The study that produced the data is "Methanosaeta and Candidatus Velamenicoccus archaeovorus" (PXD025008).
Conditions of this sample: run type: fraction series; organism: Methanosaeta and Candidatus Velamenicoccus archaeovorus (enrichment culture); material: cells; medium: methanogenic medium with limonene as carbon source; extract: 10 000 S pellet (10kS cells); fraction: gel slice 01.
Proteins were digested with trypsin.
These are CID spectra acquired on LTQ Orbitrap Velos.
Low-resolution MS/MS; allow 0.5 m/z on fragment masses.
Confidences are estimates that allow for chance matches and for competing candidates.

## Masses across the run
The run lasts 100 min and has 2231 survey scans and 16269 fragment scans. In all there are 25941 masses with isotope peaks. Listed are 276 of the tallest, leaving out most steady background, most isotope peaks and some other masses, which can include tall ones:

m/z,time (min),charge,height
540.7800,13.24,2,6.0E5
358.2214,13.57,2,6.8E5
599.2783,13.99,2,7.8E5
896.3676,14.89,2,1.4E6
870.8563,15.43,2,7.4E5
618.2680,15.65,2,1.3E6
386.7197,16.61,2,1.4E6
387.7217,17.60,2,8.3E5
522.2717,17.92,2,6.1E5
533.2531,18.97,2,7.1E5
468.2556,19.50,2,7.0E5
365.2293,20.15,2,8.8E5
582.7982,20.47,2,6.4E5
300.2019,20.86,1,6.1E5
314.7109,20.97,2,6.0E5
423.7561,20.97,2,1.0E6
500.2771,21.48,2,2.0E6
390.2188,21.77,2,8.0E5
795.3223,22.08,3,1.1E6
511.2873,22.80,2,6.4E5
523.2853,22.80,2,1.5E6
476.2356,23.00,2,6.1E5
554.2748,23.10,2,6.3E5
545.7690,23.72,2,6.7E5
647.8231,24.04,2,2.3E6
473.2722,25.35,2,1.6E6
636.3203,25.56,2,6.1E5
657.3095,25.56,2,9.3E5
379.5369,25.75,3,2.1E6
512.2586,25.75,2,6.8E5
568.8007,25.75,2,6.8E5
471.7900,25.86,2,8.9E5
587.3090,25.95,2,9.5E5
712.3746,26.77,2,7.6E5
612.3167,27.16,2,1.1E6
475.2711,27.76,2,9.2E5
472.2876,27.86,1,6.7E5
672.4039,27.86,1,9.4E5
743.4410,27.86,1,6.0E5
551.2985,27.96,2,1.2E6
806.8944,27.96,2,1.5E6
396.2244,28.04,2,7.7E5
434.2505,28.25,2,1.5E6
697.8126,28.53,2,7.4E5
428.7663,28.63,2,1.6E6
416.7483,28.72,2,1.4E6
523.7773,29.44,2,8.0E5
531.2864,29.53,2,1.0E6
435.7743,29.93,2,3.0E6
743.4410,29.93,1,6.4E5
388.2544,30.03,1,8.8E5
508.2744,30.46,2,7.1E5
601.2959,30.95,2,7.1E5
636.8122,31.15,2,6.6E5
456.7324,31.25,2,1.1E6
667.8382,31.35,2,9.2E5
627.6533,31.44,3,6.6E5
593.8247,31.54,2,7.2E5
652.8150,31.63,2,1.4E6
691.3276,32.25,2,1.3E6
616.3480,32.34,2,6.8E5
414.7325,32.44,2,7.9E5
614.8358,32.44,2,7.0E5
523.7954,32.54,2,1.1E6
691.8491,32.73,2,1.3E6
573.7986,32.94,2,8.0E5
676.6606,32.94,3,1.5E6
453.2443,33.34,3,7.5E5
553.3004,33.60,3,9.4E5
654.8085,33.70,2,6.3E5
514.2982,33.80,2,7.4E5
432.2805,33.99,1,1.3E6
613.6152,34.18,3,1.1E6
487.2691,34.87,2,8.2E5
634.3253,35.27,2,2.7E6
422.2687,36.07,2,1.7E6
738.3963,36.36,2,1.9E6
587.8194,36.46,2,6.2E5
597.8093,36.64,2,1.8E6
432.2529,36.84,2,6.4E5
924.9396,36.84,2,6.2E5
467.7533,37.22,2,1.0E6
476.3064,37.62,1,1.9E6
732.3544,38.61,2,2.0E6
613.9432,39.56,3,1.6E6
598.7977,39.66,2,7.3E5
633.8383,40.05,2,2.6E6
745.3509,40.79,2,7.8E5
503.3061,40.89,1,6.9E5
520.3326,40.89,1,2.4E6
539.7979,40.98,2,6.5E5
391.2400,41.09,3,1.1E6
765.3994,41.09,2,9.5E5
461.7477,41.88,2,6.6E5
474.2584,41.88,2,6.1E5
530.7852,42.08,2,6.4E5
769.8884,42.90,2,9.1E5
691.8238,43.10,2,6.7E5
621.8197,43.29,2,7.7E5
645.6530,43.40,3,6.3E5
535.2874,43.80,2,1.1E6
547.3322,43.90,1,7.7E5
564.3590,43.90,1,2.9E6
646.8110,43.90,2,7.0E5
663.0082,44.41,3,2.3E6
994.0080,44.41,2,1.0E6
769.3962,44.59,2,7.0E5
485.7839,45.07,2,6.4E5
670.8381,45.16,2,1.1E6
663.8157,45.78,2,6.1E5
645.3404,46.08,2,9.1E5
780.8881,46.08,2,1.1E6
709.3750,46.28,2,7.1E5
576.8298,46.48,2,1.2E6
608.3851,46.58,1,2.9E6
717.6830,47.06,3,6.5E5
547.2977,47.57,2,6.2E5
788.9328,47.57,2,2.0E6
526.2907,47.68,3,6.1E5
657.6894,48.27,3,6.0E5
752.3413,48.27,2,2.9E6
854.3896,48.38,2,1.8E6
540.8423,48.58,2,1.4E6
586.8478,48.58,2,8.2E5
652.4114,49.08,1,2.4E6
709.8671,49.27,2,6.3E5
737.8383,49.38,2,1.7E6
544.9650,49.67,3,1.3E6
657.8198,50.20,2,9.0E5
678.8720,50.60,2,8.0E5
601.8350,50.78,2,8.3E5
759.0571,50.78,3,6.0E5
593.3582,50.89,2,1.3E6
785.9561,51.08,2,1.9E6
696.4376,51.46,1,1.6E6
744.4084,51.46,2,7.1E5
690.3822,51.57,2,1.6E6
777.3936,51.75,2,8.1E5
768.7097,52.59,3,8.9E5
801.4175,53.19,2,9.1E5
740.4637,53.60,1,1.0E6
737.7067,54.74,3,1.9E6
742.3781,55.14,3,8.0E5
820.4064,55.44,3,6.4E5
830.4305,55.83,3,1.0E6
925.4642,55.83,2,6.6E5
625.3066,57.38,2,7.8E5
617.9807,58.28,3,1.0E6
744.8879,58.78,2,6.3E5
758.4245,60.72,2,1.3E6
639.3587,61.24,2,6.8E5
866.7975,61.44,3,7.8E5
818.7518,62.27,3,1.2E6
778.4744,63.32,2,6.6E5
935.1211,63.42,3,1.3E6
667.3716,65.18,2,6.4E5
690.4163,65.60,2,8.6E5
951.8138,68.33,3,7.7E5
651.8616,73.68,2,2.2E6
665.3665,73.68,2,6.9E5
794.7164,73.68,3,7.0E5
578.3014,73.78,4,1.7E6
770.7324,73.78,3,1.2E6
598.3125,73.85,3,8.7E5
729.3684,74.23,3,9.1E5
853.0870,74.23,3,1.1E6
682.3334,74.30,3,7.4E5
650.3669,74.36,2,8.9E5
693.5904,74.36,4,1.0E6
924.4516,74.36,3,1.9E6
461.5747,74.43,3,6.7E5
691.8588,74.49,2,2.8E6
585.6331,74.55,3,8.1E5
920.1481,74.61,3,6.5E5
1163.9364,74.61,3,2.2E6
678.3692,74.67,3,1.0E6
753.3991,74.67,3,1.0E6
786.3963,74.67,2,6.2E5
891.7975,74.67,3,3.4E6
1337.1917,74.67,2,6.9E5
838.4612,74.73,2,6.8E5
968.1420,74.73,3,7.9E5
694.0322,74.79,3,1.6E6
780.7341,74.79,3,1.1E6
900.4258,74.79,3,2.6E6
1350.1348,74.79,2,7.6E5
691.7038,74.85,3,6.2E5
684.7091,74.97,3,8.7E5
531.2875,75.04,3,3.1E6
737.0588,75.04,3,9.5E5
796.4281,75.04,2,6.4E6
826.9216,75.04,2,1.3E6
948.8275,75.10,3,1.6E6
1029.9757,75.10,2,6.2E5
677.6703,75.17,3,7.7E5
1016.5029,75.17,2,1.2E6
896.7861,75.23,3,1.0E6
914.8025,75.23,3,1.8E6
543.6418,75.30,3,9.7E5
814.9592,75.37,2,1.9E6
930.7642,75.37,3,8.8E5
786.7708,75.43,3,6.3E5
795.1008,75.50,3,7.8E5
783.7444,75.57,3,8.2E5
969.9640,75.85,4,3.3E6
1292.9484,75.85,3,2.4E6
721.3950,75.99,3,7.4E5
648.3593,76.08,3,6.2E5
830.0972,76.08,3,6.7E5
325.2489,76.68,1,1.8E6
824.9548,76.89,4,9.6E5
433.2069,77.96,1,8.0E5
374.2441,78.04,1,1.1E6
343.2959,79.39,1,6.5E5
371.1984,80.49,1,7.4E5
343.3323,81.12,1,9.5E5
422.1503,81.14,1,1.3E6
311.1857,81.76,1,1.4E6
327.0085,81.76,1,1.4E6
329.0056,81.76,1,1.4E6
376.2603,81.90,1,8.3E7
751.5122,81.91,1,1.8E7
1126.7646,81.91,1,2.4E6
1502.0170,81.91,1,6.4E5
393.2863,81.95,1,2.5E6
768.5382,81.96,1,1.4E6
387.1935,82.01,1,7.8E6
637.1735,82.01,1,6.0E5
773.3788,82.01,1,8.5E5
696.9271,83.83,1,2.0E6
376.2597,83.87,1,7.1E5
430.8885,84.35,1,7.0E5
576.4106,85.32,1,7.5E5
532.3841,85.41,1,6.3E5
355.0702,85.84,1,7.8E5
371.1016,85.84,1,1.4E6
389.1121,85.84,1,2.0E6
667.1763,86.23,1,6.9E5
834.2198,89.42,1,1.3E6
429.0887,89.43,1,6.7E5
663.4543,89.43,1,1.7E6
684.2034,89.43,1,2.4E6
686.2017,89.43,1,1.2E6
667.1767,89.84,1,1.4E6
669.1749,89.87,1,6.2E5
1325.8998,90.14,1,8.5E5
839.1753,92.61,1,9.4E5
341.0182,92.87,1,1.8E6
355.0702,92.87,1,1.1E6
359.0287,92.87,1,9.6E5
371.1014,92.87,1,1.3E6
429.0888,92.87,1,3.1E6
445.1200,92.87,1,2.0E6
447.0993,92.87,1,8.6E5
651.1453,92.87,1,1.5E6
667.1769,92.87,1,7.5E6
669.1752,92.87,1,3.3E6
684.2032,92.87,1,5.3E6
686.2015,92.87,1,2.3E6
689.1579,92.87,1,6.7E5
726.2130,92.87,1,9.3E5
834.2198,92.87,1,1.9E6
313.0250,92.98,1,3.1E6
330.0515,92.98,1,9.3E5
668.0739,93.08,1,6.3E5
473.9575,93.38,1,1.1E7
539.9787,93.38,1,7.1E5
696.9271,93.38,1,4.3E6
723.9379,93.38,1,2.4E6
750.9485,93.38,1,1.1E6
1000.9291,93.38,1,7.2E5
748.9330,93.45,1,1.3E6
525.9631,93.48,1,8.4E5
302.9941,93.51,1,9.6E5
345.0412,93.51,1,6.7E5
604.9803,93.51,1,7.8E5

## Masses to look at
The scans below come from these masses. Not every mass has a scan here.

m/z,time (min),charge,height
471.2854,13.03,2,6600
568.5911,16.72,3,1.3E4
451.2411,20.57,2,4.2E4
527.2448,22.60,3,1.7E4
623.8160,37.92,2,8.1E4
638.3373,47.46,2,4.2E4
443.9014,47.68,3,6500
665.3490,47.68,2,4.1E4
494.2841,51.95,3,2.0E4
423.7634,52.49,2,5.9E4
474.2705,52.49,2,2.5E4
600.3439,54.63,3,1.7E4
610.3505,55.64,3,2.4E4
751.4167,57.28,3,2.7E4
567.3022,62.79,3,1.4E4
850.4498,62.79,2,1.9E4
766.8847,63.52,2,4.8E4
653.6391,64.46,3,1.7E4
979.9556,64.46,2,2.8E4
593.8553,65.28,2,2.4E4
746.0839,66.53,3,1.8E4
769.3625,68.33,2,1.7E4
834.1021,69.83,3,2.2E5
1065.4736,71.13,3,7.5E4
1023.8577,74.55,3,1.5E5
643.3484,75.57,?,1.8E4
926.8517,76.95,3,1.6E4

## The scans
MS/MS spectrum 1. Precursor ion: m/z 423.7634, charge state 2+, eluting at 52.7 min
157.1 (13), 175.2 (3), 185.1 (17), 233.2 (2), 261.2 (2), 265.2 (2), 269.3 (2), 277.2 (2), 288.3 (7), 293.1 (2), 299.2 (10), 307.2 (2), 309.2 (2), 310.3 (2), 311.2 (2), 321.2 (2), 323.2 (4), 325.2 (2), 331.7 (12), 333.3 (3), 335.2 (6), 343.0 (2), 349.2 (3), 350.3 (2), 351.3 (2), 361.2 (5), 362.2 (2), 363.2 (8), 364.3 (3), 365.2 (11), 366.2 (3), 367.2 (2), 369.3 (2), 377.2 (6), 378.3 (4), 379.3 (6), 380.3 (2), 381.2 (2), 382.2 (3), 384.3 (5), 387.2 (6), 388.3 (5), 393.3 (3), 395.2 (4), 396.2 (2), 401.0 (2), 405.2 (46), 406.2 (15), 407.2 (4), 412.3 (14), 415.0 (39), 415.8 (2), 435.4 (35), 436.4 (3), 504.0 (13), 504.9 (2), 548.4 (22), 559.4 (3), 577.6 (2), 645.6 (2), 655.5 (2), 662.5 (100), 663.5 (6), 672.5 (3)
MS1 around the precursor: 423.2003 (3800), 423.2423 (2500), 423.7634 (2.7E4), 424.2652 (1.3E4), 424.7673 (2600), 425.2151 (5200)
Best candidate: ALNLFLR, probability 0.99
Ions assigned:
mz,ion
157.1,y1-H2O or a2
175.2,y1
185.1,b2
288.3,y2
299.2,b3
331.7,y5^2
412.3,b4
415.0,parent-H2O^2
435.4,y3
436.4,y3+i
548.4,y4
559.4,b5
662.5,y5
663.5,y5+i
672.5,b6

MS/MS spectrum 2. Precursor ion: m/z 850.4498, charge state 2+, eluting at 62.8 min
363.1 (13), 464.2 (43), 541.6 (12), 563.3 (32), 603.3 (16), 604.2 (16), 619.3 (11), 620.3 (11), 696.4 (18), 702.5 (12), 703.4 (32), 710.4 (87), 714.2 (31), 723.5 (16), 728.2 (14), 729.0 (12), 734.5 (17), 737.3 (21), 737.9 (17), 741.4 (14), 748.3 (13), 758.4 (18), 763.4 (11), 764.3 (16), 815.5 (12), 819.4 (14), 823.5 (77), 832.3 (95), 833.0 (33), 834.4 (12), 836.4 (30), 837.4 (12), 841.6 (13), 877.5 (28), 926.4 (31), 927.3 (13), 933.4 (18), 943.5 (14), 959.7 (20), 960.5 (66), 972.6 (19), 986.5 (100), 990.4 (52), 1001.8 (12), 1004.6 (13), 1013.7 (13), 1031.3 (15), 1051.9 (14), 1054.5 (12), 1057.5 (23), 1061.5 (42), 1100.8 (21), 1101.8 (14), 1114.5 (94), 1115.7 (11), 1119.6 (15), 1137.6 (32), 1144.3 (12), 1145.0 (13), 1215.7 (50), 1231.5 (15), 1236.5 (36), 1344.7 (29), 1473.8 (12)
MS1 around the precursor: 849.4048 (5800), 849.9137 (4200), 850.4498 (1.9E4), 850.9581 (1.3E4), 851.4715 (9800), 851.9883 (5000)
Best candidate: ILEETGAYLFVTTSR, probability 0.99
Ions assigned:
mz,ion
363.1,y3
464.2,y4
563.3,y5
696.4,b7-H2O
710.4,y6
714.2,b7
737.3,y13^2
823.5,y7
841.6,parent-H2O^2
877.5,b8
972.6,b9-H2O
986.5,y8
990.4,b9
1057.5,y9
1114.5,y10
1115.7,y10+i
1119.6,b10-H2O
1137.6,b10
1215.7,y11
1236.5,b11
1344.7,y12
1473.8,y13

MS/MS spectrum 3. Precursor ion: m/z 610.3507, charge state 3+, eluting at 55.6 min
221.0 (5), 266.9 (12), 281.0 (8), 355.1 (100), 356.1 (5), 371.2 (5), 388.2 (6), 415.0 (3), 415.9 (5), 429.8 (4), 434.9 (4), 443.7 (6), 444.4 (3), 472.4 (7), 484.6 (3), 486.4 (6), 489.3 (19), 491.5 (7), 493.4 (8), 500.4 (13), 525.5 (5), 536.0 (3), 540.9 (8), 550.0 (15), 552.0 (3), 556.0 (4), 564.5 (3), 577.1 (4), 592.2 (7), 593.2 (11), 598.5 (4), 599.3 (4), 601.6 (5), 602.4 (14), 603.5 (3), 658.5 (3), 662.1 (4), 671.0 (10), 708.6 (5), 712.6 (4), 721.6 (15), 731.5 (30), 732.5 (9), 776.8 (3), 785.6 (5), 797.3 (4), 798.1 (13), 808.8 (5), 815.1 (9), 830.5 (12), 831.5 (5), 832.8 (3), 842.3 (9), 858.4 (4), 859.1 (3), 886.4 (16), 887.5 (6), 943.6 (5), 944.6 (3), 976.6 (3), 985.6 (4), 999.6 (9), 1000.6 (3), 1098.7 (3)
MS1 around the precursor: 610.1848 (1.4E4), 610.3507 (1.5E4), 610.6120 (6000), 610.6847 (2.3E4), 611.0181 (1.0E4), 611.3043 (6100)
Best candidate: ISAERETVLVEITQLK, probability 0.99
Ions assigned:
mz,ion
371.2,y3-NH3
388.2,y3
489.3,y4
500.4,b9^2
550.0,b10^2
602.4,y5
603.5,y5+i
671.0,b12^2
721.6,b13^2
731.5,y6
732.5,y6+i
815.1,y14^2
830.5,y7
831.5,y7+i
842.3,b15^2
886.4,b8
887.5,b8+i
943.6,y8
944.6,y8+i
999.6,b9
1000.6,b9+i
1098.7,b10

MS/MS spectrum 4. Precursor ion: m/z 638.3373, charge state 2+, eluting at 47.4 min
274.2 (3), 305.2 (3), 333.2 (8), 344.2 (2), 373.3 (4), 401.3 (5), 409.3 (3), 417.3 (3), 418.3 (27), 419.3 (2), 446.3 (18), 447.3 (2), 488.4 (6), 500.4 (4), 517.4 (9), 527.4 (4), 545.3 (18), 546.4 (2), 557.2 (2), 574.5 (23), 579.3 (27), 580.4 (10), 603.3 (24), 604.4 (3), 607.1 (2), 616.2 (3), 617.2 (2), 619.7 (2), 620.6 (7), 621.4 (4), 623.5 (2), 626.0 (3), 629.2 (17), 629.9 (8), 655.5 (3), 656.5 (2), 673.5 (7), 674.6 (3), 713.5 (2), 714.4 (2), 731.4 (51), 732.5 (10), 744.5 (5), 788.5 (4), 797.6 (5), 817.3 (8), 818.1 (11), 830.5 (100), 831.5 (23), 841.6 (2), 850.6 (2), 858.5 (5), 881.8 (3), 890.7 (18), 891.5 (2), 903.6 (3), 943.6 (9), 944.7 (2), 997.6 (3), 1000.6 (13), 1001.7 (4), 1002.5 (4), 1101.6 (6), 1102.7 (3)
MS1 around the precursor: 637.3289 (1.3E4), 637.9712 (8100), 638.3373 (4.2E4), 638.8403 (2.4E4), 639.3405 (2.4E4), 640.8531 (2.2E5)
Best candidate: AGFGIVQDDVVR, probability 0.99
Ions assigned:
mz,ion
274.2,y2
305.2,a4
333.2,b4
373.3,y3
418.3,a5
446.3,b5
447.3,b5+i
488.4,y4
517.4,a6
527.4,b6-H2O
545.3,b6
546.4,b6+i
574.5,y10^2
603.3,y5 or y11^2
629.2,parent-H2O^2
655.5,b7-H2O
673.5,b7
674.6,b7+i
713.5,y6-H2O
714.4,y6-NH3
731.4,y6
732.5,y6+i
788.5,b8
830.5,y7
831.5,y7+i
903.6,b9
943.6,y8
944.7,y8+i
1000.6,y9
1001.7,y9+i
1002.5,b10
1101.6,b11
1102.7,b11+i

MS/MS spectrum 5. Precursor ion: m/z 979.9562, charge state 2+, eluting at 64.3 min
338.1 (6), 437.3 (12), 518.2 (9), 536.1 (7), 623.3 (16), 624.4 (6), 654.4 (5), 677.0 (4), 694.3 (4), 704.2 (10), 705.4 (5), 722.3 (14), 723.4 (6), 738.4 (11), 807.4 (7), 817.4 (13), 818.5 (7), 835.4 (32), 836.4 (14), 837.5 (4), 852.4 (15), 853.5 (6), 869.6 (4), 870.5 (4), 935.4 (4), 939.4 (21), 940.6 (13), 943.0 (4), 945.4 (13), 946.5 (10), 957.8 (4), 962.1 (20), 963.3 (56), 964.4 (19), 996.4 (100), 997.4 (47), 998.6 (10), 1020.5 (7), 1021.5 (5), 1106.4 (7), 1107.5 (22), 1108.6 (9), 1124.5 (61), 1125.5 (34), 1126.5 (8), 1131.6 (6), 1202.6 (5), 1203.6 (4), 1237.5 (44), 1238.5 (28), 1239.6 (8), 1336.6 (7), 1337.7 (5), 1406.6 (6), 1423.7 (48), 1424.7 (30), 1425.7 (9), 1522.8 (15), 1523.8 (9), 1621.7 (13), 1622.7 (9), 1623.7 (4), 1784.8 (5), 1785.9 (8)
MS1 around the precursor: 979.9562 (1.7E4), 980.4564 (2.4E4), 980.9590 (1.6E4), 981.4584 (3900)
Best candidate: GYSEVWLQGSNDWVYR, probability 0.99
Ions assigned:
mz,ion
338.1,y2
437.3,y3
518.2,b5-H2O
536.1,b5
623.3,y4
624.4,y4+i
694.3,a6
704.2,b6-H2O
705.4,b6-H2O+i
722.3,b6
723.4,b6+i
738.4,y5
807.4,a7
817.4,b7-H2O or y13-H2O^2
835.4,b7
836.4,b7+i
852.4,y6
853.5,y6+i
935.4,a8
939.4,y7
940.6,y7+i
945.4,b8-H2O
963.3,b8
964.4,b8+i
996.4,y8
997.4,y8+i
1020.5,b9
1021.5,b9+i
1106.4,y9-H2O
1107.5,b10
1108.6,b10+i
1124.5,y9
1125.5,y9+i
1237.5,y10
1238.5,y10+i
1336.6,b12
1337.7,b12+i
1406.6,y11-NH3
1423.7,y11
1424.7,y11+i
1522.8,y12
1523.8,y12+i
1621.7,b14
1622.7,b14+i
1784.8,b15

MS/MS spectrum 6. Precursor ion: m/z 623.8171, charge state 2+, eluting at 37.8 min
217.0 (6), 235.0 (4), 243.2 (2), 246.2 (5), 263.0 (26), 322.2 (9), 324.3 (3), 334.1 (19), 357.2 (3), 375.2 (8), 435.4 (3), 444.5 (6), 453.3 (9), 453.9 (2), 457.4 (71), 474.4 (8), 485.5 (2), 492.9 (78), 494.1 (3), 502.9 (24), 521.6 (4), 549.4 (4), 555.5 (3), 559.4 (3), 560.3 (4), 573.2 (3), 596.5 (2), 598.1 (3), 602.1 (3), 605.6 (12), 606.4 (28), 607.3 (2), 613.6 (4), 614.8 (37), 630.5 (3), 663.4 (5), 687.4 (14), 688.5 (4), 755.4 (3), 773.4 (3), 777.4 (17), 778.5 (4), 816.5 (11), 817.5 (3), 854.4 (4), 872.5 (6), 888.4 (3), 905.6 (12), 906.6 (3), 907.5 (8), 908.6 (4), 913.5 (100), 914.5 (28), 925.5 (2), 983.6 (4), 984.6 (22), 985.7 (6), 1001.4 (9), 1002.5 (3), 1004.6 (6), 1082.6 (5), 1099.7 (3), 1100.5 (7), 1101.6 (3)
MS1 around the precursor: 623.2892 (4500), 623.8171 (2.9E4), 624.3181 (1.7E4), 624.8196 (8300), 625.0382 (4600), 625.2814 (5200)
Best candidate: FDAPEGGVVEVK, probability 0.99
Ions assigned:
mz,ion
235.0,a2
246.2,y2
263.0,b2
334.1,b3
357.2,y3-H2O
375.2,y3
457.4,y9^2
474.4,y4
492.9,y10^2
560.3,b5
614.8,parent-H2O^2
630.5,y6
687.4,y7
688.5,y7+i
755.4,b8-H2O
773.4,b8
816.5,y8
817.5,y8+i
854.4,b9-H2O
872.5,b9
913.5,y9
914.5,y9+i
984.6,y10
985.7,y10+i
1001.4,b10
1002.5,b10+i
1099.7,y11
1100.5,b11
1101.6,b11+i

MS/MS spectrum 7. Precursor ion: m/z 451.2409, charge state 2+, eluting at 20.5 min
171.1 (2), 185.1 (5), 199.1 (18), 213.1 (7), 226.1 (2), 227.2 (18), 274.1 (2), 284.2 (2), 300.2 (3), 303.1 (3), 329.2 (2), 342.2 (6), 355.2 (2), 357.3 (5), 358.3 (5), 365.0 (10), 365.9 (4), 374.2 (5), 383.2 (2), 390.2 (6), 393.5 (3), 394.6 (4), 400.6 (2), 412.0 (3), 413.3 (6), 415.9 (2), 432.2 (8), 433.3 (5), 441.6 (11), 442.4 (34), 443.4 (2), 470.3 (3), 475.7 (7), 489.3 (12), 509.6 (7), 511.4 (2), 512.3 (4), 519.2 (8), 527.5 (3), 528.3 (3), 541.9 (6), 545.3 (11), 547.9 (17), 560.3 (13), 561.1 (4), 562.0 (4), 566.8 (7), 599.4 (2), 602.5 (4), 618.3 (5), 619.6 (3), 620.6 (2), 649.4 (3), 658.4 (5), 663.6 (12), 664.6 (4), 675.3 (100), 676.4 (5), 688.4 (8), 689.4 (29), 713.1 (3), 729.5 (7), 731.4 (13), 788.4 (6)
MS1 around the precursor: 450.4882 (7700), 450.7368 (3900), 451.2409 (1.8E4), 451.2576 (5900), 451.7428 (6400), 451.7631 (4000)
Best candidate: ILDADAGAR, probability 0.99
Ions assigned:
mz,ion
199.1,a2
227.2,b2
303.1,y3
342.2,b3
374.2,y4
413.3,b4
442.4,parent-H2O^2
489.3,y5
528.3,b5
560.3,y6
599.4,b6
675.3,y7
676.4,y7+i
788.4,y8

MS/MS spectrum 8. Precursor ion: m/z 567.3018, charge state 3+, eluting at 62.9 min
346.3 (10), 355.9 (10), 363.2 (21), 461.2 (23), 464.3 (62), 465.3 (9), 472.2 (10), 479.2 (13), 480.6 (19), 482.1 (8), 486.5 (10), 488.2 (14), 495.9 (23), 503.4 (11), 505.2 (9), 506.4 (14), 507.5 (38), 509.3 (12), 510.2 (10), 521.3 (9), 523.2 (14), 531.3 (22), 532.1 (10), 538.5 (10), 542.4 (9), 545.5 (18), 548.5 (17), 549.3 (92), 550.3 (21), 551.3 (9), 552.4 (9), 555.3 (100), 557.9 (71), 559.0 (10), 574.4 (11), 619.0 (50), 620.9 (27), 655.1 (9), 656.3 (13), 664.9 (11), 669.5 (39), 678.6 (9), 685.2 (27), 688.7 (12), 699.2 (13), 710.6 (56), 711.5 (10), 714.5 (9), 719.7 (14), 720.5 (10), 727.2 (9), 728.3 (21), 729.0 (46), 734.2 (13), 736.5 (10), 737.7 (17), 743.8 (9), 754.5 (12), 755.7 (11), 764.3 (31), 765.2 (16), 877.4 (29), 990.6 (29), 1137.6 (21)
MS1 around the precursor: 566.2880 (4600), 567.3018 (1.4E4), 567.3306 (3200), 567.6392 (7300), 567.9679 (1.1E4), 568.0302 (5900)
The same neutral mass as scan 2, at another charge and at about the same time. Recurring here: that scan's b7, b8, b9, b10, y3, y4, y6 and y13^2.
Best candidate: ILEETGAYLFVTTSR, probability 0.99
Ions assigned:
mz,ion
363.2,y3
464.3,y4
465.3,y4+i
495.9,b9^2
557.9,y10^2
619.0,b11^2
669.5,b12^2
710.6,y6
711.5,y6+i
714.5,b7
737.7,y13^2
877.4,b8
990.6,b9
1137.6,b10

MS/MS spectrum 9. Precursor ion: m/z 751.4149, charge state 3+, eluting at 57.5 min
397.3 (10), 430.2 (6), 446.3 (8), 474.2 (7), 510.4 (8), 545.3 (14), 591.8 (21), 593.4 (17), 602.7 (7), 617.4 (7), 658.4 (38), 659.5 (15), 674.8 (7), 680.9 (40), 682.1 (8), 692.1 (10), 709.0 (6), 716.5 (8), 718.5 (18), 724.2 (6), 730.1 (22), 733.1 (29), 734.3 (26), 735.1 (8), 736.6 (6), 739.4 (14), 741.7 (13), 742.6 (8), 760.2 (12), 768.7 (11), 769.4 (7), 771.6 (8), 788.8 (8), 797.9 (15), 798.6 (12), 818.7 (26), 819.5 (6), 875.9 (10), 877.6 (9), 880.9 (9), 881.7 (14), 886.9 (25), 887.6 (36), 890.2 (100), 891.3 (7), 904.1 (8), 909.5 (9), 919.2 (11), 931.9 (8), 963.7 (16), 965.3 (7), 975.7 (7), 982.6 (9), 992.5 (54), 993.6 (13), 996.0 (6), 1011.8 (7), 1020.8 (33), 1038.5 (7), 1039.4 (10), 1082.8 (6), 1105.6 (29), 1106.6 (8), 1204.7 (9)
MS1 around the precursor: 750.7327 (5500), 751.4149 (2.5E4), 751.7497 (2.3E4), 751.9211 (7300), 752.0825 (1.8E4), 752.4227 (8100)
Best candidate: VINM(ox)PTIKPLDENILVEAAR, probability 0.90
Ions assigned:
mz,ion
446.3,y4
474.2,b4
545.3,y5
658.4,y6
659.5,y6+i
680.9,y18^3
718.5,y19^3
741.7,b13^2
771.6,y7
797.9,b14^2
890.2,y16^2
904.1,b16^2
963.7,y17^2
992.5,b9-H2O
1020.8,y18^2

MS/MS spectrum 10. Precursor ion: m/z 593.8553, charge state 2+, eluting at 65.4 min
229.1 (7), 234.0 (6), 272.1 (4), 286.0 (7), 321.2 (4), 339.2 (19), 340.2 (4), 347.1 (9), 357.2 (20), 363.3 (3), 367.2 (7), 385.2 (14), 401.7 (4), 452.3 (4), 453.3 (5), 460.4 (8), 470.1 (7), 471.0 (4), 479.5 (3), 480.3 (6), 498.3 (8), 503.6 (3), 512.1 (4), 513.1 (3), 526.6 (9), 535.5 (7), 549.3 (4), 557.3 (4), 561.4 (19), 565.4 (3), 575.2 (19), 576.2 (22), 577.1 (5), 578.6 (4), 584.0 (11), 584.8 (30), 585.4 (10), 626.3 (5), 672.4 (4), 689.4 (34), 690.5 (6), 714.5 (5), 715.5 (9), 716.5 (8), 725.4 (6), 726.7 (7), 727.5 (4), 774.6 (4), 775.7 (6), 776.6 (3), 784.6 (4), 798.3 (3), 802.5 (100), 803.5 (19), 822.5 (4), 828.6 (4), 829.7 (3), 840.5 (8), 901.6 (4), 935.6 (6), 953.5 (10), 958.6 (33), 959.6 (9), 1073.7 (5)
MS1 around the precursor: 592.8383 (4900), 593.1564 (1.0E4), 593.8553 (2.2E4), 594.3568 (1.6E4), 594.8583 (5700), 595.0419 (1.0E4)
Best candidate: LDGVLQTLLSK, probability 0.99
Ions assigned:
mz,ion
229.1,b2
234.0,y2
347.1,y3
357.2,a4
367.2,b4-H2O
385.2,b4
460.4,y4
480.3,b5-H2O
498.3,b5
561.4,y5
584.8,parent-H2O^2
626.3,b6
672.4,y6-NH3
689.4,y6
690.5,y6+i
784.6,y7-H2O
802.5,y7
803.5,y7+i
822.5,b8-H2O
840.5,b8
901.6,y8
935.6,b9-H2O
953.5,b9
958.6,y9
959.6,y9+i
1073.7,y10

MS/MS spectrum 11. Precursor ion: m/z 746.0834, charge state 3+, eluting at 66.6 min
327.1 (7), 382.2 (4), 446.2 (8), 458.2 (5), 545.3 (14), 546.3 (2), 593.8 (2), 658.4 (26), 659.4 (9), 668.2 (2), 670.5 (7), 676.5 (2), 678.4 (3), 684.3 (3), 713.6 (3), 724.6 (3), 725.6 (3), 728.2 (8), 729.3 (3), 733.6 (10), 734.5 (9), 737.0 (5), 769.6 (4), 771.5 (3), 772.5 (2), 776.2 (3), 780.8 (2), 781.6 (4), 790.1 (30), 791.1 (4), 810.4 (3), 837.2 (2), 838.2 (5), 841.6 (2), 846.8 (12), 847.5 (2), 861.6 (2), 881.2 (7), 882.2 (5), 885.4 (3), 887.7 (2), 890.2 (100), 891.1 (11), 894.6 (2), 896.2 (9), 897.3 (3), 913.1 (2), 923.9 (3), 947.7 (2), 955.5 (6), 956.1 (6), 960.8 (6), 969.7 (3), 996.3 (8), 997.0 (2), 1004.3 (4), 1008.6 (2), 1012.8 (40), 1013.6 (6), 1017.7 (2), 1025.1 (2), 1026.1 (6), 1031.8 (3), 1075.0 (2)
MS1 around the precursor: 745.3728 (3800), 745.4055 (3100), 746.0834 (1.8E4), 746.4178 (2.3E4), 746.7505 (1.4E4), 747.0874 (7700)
Against scan 9, this peptide measures about 15.99 Da lighter. Shared peaks include scan 9's y4, y5, y6, y7 and y16^2. Shifted by that mass, divided by the ion's charge: scan 9's b4 to 458.2, b13^2 to 733.6, b14^2 to 790.1, b16^2 to 896.2, y17^2 to 955.5.
Best candidate: VINMPTIKPLDENILVEAAR, probability 0.99
Ions assigned:
mz,ion
327.1,b3
446.2,y4
458.2,b4
545.3,y5
546.3,y5+i
658.4,y6
659.4,y6+i
670.5,y12^2
676.5,b12^2
733.6,b13^2
771.5,y7
772.5,y7+i
790.1,b14^2
841.6,y15^2
846.8,b15^2
885.4,y8
890.2,y16^2
896.2,b16^2
955.5,y17^2
960.8,b17^2
996.3,b18^2
1012.8,y18^2
1031.8,b19^2

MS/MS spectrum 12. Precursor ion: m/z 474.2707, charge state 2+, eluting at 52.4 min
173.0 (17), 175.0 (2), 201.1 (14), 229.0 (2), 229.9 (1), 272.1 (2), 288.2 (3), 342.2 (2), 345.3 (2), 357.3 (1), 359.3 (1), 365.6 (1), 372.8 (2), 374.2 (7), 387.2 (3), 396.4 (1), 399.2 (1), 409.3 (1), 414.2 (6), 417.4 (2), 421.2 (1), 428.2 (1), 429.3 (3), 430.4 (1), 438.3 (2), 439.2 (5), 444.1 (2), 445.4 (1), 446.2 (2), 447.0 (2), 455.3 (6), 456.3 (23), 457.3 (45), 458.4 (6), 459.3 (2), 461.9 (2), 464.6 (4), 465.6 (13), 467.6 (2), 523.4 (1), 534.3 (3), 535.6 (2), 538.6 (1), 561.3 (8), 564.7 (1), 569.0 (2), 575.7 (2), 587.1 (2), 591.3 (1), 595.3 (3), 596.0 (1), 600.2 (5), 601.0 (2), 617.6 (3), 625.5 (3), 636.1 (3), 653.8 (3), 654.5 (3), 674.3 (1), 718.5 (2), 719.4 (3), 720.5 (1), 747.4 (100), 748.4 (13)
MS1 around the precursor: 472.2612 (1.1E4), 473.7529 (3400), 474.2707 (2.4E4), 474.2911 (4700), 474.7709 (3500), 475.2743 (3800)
Best candidate: TVWFGPLK, probability 0.95
Ions assigned:
mz,ion
173.0,a2
201.1,b2
374.2,y6^2
387.2,b3
414.2,y4
465.6,parent-H2O^2
534.3,b4
561.3,y5
747.4,y6
748.4,y6+i

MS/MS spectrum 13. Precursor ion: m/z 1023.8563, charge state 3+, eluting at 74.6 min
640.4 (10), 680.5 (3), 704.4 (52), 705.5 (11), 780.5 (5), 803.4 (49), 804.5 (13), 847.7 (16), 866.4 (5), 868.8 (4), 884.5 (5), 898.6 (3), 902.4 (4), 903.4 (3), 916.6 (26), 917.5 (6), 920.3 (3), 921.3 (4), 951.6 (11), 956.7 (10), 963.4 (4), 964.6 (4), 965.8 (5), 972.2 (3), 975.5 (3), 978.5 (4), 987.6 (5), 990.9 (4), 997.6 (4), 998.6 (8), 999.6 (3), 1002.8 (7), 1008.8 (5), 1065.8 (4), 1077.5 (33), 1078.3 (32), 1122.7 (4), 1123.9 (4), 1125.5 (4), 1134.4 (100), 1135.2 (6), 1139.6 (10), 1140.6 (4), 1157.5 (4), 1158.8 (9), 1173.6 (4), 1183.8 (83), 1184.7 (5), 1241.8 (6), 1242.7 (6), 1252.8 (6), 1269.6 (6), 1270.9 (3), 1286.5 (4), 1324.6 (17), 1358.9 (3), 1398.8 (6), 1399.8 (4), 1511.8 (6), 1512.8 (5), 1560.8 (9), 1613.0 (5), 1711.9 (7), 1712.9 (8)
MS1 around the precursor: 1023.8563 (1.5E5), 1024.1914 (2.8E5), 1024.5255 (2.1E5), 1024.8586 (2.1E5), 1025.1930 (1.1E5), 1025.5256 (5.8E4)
Best candidate: LPQGVEM(ox)IMPGDNITVEAELIVPIAM(ox)EK, probability 0.85
Ions assigned:
mz,ion
704.4,y6
705.5,y6+i
803.4,y7
804.5,y7+i
847.7,b16-H2O^2
884.5,b8
898.6,y8-H2O
916.6,y8
917.5,y8+i
956.7,b18^2
997.6,b9-H2O
998.6,b9-NH3
999.6,b9-NH3+i
1077.5,b20^2
1134.4,b21^2
1158.8,y10
1183.8,b22^2
1324.6,b25^2
1358.9,y12
1398.8,b13
1399.8,b13+i
1511.8,b14
1512.8,b14+i
1613.0,b15
1711.9,b16
1712.9,b16+i

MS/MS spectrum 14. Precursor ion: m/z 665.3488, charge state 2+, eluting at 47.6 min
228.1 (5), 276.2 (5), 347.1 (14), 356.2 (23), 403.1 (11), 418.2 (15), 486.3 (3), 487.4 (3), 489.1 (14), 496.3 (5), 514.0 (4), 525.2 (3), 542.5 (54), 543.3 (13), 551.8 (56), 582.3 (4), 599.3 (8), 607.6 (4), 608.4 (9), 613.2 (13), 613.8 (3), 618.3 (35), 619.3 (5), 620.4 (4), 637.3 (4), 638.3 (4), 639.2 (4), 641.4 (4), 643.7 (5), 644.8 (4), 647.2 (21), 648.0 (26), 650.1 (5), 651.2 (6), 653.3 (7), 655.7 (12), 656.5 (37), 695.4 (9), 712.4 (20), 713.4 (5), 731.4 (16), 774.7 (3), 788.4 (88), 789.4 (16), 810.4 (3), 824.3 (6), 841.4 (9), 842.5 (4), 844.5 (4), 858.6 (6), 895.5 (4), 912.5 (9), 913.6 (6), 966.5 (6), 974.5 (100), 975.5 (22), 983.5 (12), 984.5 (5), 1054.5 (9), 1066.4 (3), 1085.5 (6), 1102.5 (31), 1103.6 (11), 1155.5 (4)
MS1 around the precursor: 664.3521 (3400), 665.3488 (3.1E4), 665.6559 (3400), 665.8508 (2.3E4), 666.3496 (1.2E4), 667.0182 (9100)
Best candidate: NLQWGIEAAATR, probability 0.99
Ions assigned:
mz,ion
228.1,b2
276.2,y2
347.1,y3
356.2,b3
418.2,y4
489.1,y5
525.2,b4-NH3
551.8,y10^2
582.3,b5-NH3
599.3,b5
608.4,y11^2
618.3,y6
619.3,y6+i
656.5,parent-H2O^2
712.4,b6
731.4,y7
788.4,y8
789.4,y8+i
841.4,b7
842.5,b7+i
895.5,b8-NH3
912.5,b8
913.6,b8+i
966.5,b9-NH3
974.5,y9
975.5,y9+i
983.5,b9
984.5,b9+i
1054.5,b10
1085.5,y10-NH3
1102.5,y10
1103.6,y10+i
1155.5,b11

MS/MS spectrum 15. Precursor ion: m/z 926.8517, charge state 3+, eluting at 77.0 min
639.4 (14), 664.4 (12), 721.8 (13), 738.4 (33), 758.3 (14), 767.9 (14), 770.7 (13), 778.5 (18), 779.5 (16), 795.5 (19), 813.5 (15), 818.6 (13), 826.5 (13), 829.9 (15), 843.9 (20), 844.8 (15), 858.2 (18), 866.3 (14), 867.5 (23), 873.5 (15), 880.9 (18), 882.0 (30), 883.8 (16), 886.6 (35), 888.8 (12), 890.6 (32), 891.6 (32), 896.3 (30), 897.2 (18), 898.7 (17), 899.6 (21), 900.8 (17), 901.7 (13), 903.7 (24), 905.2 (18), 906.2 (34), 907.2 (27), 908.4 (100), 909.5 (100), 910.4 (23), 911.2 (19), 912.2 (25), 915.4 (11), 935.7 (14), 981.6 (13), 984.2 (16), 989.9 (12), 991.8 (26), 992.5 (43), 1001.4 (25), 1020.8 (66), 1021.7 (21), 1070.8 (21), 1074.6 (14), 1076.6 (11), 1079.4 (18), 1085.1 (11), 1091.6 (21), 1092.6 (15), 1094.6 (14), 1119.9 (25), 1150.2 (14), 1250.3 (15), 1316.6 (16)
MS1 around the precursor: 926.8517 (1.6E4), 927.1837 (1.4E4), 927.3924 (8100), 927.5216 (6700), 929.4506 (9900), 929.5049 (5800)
Best candidate: unknown

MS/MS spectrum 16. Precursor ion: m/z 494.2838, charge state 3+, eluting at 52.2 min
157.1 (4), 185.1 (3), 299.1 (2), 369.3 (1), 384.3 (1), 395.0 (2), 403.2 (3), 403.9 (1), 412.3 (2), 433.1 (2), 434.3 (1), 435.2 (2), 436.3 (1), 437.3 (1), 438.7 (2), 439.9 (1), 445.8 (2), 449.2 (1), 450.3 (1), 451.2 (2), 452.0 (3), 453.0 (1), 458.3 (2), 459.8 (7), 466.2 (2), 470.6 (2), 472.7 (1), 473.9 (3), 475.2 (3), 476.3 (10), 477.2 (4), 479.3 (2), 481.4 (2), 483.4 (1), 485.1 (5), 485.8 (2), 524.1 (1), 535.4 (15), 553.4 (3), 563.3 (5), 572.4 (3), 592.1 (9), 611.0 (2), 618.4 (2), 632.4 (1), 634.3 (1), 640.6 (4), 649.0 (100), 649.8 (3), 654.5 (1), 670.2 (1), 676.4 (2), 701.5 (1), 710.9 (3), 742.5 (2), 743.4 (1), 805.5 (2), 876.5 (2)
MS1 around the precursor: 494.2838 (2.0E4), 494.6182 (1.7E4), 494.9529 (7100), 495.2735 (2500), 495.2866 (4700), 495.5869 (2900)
Best candidate: AINIGHAQLAGFLR, probability 0.99
Ions assigned:
mz,ion
185.1,b2
299.1,b3
459.8,b9^2
475.2,y4-NH3
535.4,y10^2
563.3,y5
592.1,y11^2
649.0,y12^2
676.4,y6
805.5,b8

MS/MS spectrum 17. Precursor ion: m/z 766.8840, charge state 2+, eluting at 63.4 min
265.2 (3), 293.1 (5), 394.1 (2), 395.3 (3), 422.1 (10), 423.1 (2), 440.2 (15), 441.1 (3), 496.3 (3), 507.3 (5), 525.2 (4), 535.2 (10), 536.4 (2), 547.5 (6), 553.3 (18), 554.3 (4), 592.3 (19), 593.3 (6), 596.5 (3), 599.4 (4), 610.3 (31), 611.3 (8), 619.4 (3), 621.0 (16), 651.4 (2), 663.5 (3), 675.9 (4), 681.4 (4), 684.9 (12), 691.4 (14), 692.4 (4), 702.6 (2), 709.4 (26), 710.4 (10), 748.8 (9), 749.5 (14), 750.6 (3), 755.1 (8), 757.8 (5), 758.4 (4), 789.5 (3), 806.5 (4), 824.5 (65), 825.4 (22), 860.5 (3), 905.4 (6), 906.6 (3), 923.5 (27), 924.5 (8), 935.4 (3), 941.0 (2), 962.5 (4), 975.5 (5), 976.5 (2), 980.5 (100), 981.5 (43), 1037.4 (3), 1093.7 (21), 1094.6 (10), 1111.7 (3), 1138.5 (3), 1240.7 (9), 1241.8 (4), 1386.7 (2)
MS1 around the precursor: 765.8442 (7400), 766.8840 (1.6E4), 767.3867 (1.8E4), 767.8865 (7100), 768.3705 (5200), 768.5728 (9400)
Best candidate: EYFIGVDVGGTFTK, probability 0.99
Ions assigned:
mz,ion
265.2,a2
293.1,b2
395.3,y3
422.1,b3-H2O
440.2,b3
441.1,b3+i
496.3,y4
525.2,a4
535.2,b4-H2O
547.5,y11^2
553.3,y5 or b4
592.3,b5-H2O or y6-H2O
610.3,y6 or b5
621.0,y12^2
681.4,a6
691.4,b6-H2O or y7-H2O
709.4,b6 or y7
824.5,y8
825.4,y8+i
923.5,y9 or b8
980.5,y10
981.5,y10+i
1037.4,b10
1093.7,y11
1094.6,y11+i
1138.5,b11
1240.7,y12
1241.8,y12+i

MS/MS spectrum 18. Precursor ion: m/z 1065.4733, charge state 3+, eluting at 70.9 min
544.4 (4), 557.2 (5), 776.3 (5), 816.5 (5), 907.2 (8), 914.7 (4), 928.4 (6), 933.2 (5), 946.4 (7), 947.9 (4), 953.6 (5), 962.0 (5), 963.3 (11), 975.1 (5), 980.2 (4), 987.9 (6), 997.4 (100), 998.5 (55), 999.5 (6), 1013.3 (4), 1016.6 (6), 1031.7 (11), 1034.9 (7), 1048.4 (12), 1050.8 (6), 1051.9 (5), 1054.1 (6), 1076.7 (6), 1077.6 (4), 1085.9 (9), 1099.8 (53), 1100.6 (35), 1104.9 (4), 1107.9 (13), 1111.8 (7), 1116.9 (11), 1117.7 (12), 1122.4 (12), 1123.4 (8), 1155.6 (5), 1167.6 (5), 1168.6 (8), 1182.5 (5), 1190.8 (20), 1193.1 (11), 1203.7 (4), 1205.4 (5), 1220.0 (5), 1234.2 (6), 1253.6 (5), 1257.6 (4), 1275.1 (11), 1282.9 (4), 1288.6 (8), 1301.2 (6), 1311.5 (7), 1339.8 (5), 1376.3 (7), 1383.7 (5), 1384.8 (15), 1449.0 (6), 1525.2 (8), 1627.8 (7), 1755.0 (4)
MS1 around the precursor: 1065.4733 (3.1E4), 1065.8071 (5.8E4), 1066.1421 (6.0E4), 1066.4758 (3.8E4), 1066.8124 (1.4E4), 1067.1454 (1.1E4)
Best candidate: GELQEDGSFLGSYGWGATGDGIPDDYSSSVK, probability 0.90
Ions assigned:
mz,ion
557.2,b5
816.5,b8
928.4,b18^2
946.4,b9-NH3
947.9,b19-H2O^2
963.3,b9
987.9,y19^2
997.4,y9
998.5,y9+i
1031.7,y20^2
1048.4,a10
1099.8,b22^2
1107.9,y22-H2O^2 or y22-NH3^2
1116.9,y22^2
1167.6,y11
1383.7,b13

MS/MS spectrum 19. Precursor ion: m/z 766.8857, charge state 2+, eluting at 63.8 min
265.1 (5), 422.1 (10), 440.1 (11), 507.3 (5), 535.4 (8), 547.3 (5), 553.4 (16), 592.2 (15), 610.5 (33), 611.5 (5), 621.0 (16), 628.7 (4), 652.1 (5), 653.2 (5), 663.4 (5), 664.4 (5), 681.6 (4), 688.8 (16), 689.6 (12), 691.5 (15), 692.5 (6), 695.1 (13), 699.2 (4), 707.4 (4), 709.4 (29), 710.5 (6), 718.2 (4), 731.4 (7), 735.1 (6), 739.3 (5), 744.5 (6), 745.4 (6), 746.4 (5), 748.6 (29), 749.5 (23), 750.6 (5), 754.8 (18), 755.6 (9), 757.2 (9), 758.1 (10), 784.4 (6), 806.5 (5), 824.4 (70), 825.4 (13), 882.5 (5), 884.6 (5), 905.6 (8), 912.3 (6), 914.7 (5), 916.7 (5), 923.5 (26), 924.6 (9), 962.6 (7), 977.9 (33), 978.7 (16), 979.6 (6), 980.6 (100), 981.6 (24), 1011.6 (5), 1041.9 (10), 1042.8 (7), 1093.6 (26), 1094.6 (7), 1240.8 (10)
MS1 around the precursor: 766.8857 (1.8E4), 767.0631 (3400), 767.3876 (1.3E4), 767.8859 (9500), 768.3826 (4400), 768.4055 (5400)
The same precursor as scan 17 and at about the same time. Shared peaks include scan 17's b3, y8, y10, y11, y11^2, y12 and y12^2.
Best candidate: EYFIGVDVGGTFTK, probability 0.99
Ions assigned:
mz,ion
265.1,a2
422.1,b3-H2O
440.1,b3
547.3,y11^2
553.4,y5 or b4
592.2,b5-H2O
610.5,y6 or b5
621.0,y12^2
681.6,a6
691.5,b6-H2O or y7-H2O
709.4,b6 or y7
758.1,parent-H2O^2
824.4,y8
825.4,y8+i
905.6,y9-H2O or b8-H2O
923.5,y9 or b8
980.6,y10
981.6,y10+i
1093.6,y11
1094.6,y11+i
1240.8,y12

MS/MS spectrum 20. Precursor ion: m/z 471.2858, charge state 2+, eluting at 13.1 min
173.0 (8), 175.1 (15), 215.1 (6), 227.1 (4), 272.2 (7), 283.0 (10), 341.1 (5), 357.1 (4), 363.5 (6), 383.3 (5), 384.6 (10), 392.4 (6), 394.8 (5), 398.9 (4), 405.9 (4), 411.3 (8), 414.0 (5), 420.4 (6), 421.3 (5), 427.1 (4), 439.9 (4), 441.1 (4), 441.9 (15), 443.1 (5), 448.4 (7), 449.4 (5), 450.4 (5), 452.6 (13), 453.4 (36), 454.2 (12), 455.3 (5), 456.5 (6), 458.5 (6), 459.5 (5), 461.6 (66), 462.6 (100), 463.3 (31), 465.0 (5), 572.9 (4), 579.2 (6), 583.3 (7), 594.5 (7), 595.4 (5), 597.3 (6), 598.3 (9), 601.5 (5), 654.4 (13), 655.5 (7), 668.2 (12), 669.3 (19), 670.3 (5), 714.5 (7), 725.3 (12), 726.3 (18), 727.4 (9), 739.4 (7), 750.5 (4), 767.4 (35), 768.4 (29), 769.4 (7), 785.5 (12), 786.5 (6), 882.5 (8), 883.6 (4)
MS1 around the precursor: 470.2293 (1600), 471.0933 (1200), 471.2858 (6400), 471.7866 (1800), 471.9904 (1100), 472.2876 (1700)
Best candidate: RALNQALR, probability 0.95
Ions assigned:
mz,ion
175.1,y1
455.3,b4
462.6,parent-H2O^2
601.5,y5
654.4,b6
655.5,b6+i
714.5,y6
750.5,b7-NH3
767.4,b7
785.5,y7
786.5,y7+i

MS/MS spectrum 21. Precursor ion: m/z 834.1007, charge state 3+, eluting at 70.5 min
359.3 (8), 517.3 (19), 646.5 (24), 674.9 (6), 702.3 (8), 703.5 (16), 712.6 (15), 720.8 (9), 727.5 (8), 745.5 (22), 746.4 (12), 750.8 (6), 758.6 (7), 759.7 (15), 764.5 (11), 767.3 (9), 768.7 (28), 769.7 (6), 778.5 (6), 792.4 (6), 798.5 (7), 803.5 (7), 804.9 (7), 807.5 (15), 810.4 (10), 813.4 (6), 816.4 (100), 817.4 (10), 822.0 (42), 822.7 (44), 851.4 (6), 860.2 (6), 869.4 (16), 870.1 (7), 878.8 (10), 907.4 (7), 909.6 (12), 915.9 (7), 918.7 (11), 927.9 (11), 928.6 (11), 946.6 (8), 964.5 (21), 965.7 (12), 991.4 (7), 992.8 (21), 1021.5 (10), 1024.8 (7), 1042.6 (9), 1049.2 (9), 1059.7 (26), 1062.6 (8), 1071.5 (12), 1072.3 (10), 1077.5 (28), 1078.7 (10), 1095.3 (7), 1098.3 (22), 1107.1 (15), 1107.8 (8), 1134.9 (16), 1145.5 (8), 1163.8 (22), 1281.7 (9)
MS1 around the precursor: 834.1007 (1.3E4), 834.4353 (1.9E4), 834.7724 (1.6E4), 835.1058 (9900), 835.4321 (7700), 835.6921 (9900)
Best candidate: no confident match

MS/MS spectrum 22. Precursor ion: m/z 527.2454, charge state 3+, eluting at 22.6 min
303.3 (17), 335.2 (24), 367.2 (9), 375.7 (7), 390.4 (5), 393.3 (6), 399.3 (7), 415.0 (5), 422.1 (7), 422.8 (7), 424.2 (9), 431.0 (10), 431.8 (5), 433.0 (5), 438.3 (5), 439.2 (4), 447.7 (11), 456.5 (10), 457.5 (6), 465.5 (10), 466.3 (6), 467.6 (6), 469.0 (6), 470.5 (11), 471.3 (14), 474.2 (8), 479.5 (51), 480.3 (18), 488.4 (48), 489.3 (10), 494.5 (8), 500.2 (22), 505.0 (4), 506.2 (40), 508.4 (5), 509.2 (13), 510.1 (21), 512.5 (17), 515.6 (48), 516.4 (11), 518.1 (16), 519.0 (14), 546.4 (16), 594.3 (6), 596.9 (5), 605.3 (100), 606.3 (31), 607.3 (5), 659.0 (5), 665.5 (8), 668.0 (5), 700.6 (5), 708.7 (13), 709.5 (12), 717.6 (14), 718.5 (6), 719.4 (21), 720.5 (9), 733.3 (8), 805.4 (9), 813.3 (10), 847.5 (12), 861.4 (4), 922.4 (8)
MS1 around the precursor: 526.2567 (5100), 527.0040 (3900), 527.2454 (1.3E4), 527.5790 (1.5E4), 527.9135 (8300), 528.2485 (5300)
Best candidate: YSHTPM(ox)QNPDFVK, probability 0.99
Ions assigned:
mz,ion
303.3,y5^2
367.2,b6^2
393.3,y3
424.2,y7^2
488.4,b8^2
508.4,y4
546.4,y9^2
594.3,b10^2
596.9,y10^2
605.3,y5
606.3,y5+i
665.5,y11^2
668.0,b11^2
717.6,b12^2
719.4,y6
720.5,y6+i
733.3,b6
847.5,y7
861.4,b7

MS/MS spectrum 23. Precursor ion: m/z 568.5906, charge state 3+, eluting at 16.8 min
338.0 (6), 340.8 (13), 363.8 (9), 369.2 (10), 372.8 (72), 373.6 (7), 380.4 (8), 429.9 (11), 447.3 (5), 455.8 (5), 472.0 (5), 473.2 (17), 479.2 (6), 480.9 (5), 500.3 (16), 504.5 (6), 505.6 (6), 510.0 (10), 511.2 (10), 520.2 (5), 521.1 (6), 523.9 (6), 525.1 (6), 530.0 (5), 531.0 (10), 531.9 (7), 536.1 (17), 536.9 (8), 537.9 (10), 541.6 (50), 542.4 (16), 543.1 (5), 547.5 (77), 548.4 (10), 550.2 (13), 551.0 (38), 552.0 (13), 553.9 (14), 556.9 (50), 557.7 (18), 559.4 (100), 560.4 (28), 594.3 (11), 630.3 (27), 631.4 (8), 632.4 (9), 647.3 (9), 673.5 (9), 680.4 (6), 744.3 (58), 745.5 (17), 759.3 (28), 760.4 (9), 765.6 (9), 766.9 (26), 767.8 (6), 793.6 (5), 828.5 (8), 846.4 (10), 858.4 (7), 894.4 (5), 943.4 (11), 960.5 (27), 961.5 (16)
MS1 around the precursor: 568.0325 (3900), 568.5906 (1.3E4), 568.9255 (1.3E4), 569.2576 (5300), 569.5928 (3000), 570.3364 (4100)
Best candidate: RSDSLAESNPM(ox)MGHR, probability 0.85; or RSDSLAESNPMM(ox)GHR, probability 0.15
The site of the modification is ambiguous.
Ions assigned (first sequence):
mz,ion
369.2,y3
372.8,y6^2
380.4,b7^2
429.9,y7^2
473.2,y8^2
480.9,b9^2
500.3,y4
520.2,b10-H2O^2
537.9,y9^2
559.4,b5
560.4,b5+i
630.3,b6
631.4,b6+i
647.3,y5
673.5,y12^2
744.3,y6
745.5,y6+i
759.3,b7
760.4,b7+i
765.6,b14^2 or y14-H2O^2
828.5,b8-H2O
846.4,b8
858.4,y7
960.5,b9
961.5,b9+i

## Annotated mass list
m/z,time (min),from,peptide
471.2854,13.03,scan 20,RALNQALR
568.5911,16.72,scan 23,RSDSLAESNPM(ox)MGHR (site uncertain)
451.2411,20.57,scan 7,ILDADAGAR
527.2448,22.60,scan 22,YSHTPM(ox)QNPDFVK
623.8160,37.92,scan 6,FDAPEGGVVEVK
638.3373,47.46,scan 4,AGFGIVQDDVVR
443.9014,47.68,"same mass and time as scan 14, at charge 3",NLQWGIEAAATR
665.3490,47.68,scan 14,NLQWGIEAAATR
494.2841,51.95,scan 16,AINIGHAQLAGFLR
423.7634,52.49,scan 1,ALNLFLR
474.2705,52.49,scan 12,TVWFGPLK
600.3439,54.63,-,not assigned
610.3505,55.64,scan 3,ISAERETVLVEITQLK
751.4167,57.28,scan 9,VINM(ox)PTIKPLDENILVEAAR
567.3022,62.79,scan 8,ILEETGAYLFVTTSR
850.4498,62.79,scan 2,ILEETGAYLFVTTSR
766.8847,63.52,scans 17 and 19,EYFIGVDVGGTFTK
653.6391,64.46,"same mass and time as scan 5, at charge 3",GYSEVWLQGSNDWVYR
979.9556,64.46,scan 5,GYSEVWLQGSNDWVYR
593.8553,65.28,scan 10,LDGVLQTLLSK
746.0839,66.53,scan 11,VINMPTIKPLDENILVEAAR
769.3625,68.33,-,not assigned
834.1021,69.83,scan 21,not assigned
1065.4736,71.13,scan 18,GELQEDGSFLGSYGWGATGDGIPDDYSSSVK
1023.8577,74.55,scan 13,LPQGVEM(ox)IMPGDNITVEAELIVPIAM(ox)EK
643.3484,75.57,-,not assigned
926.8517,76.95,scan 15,not assigned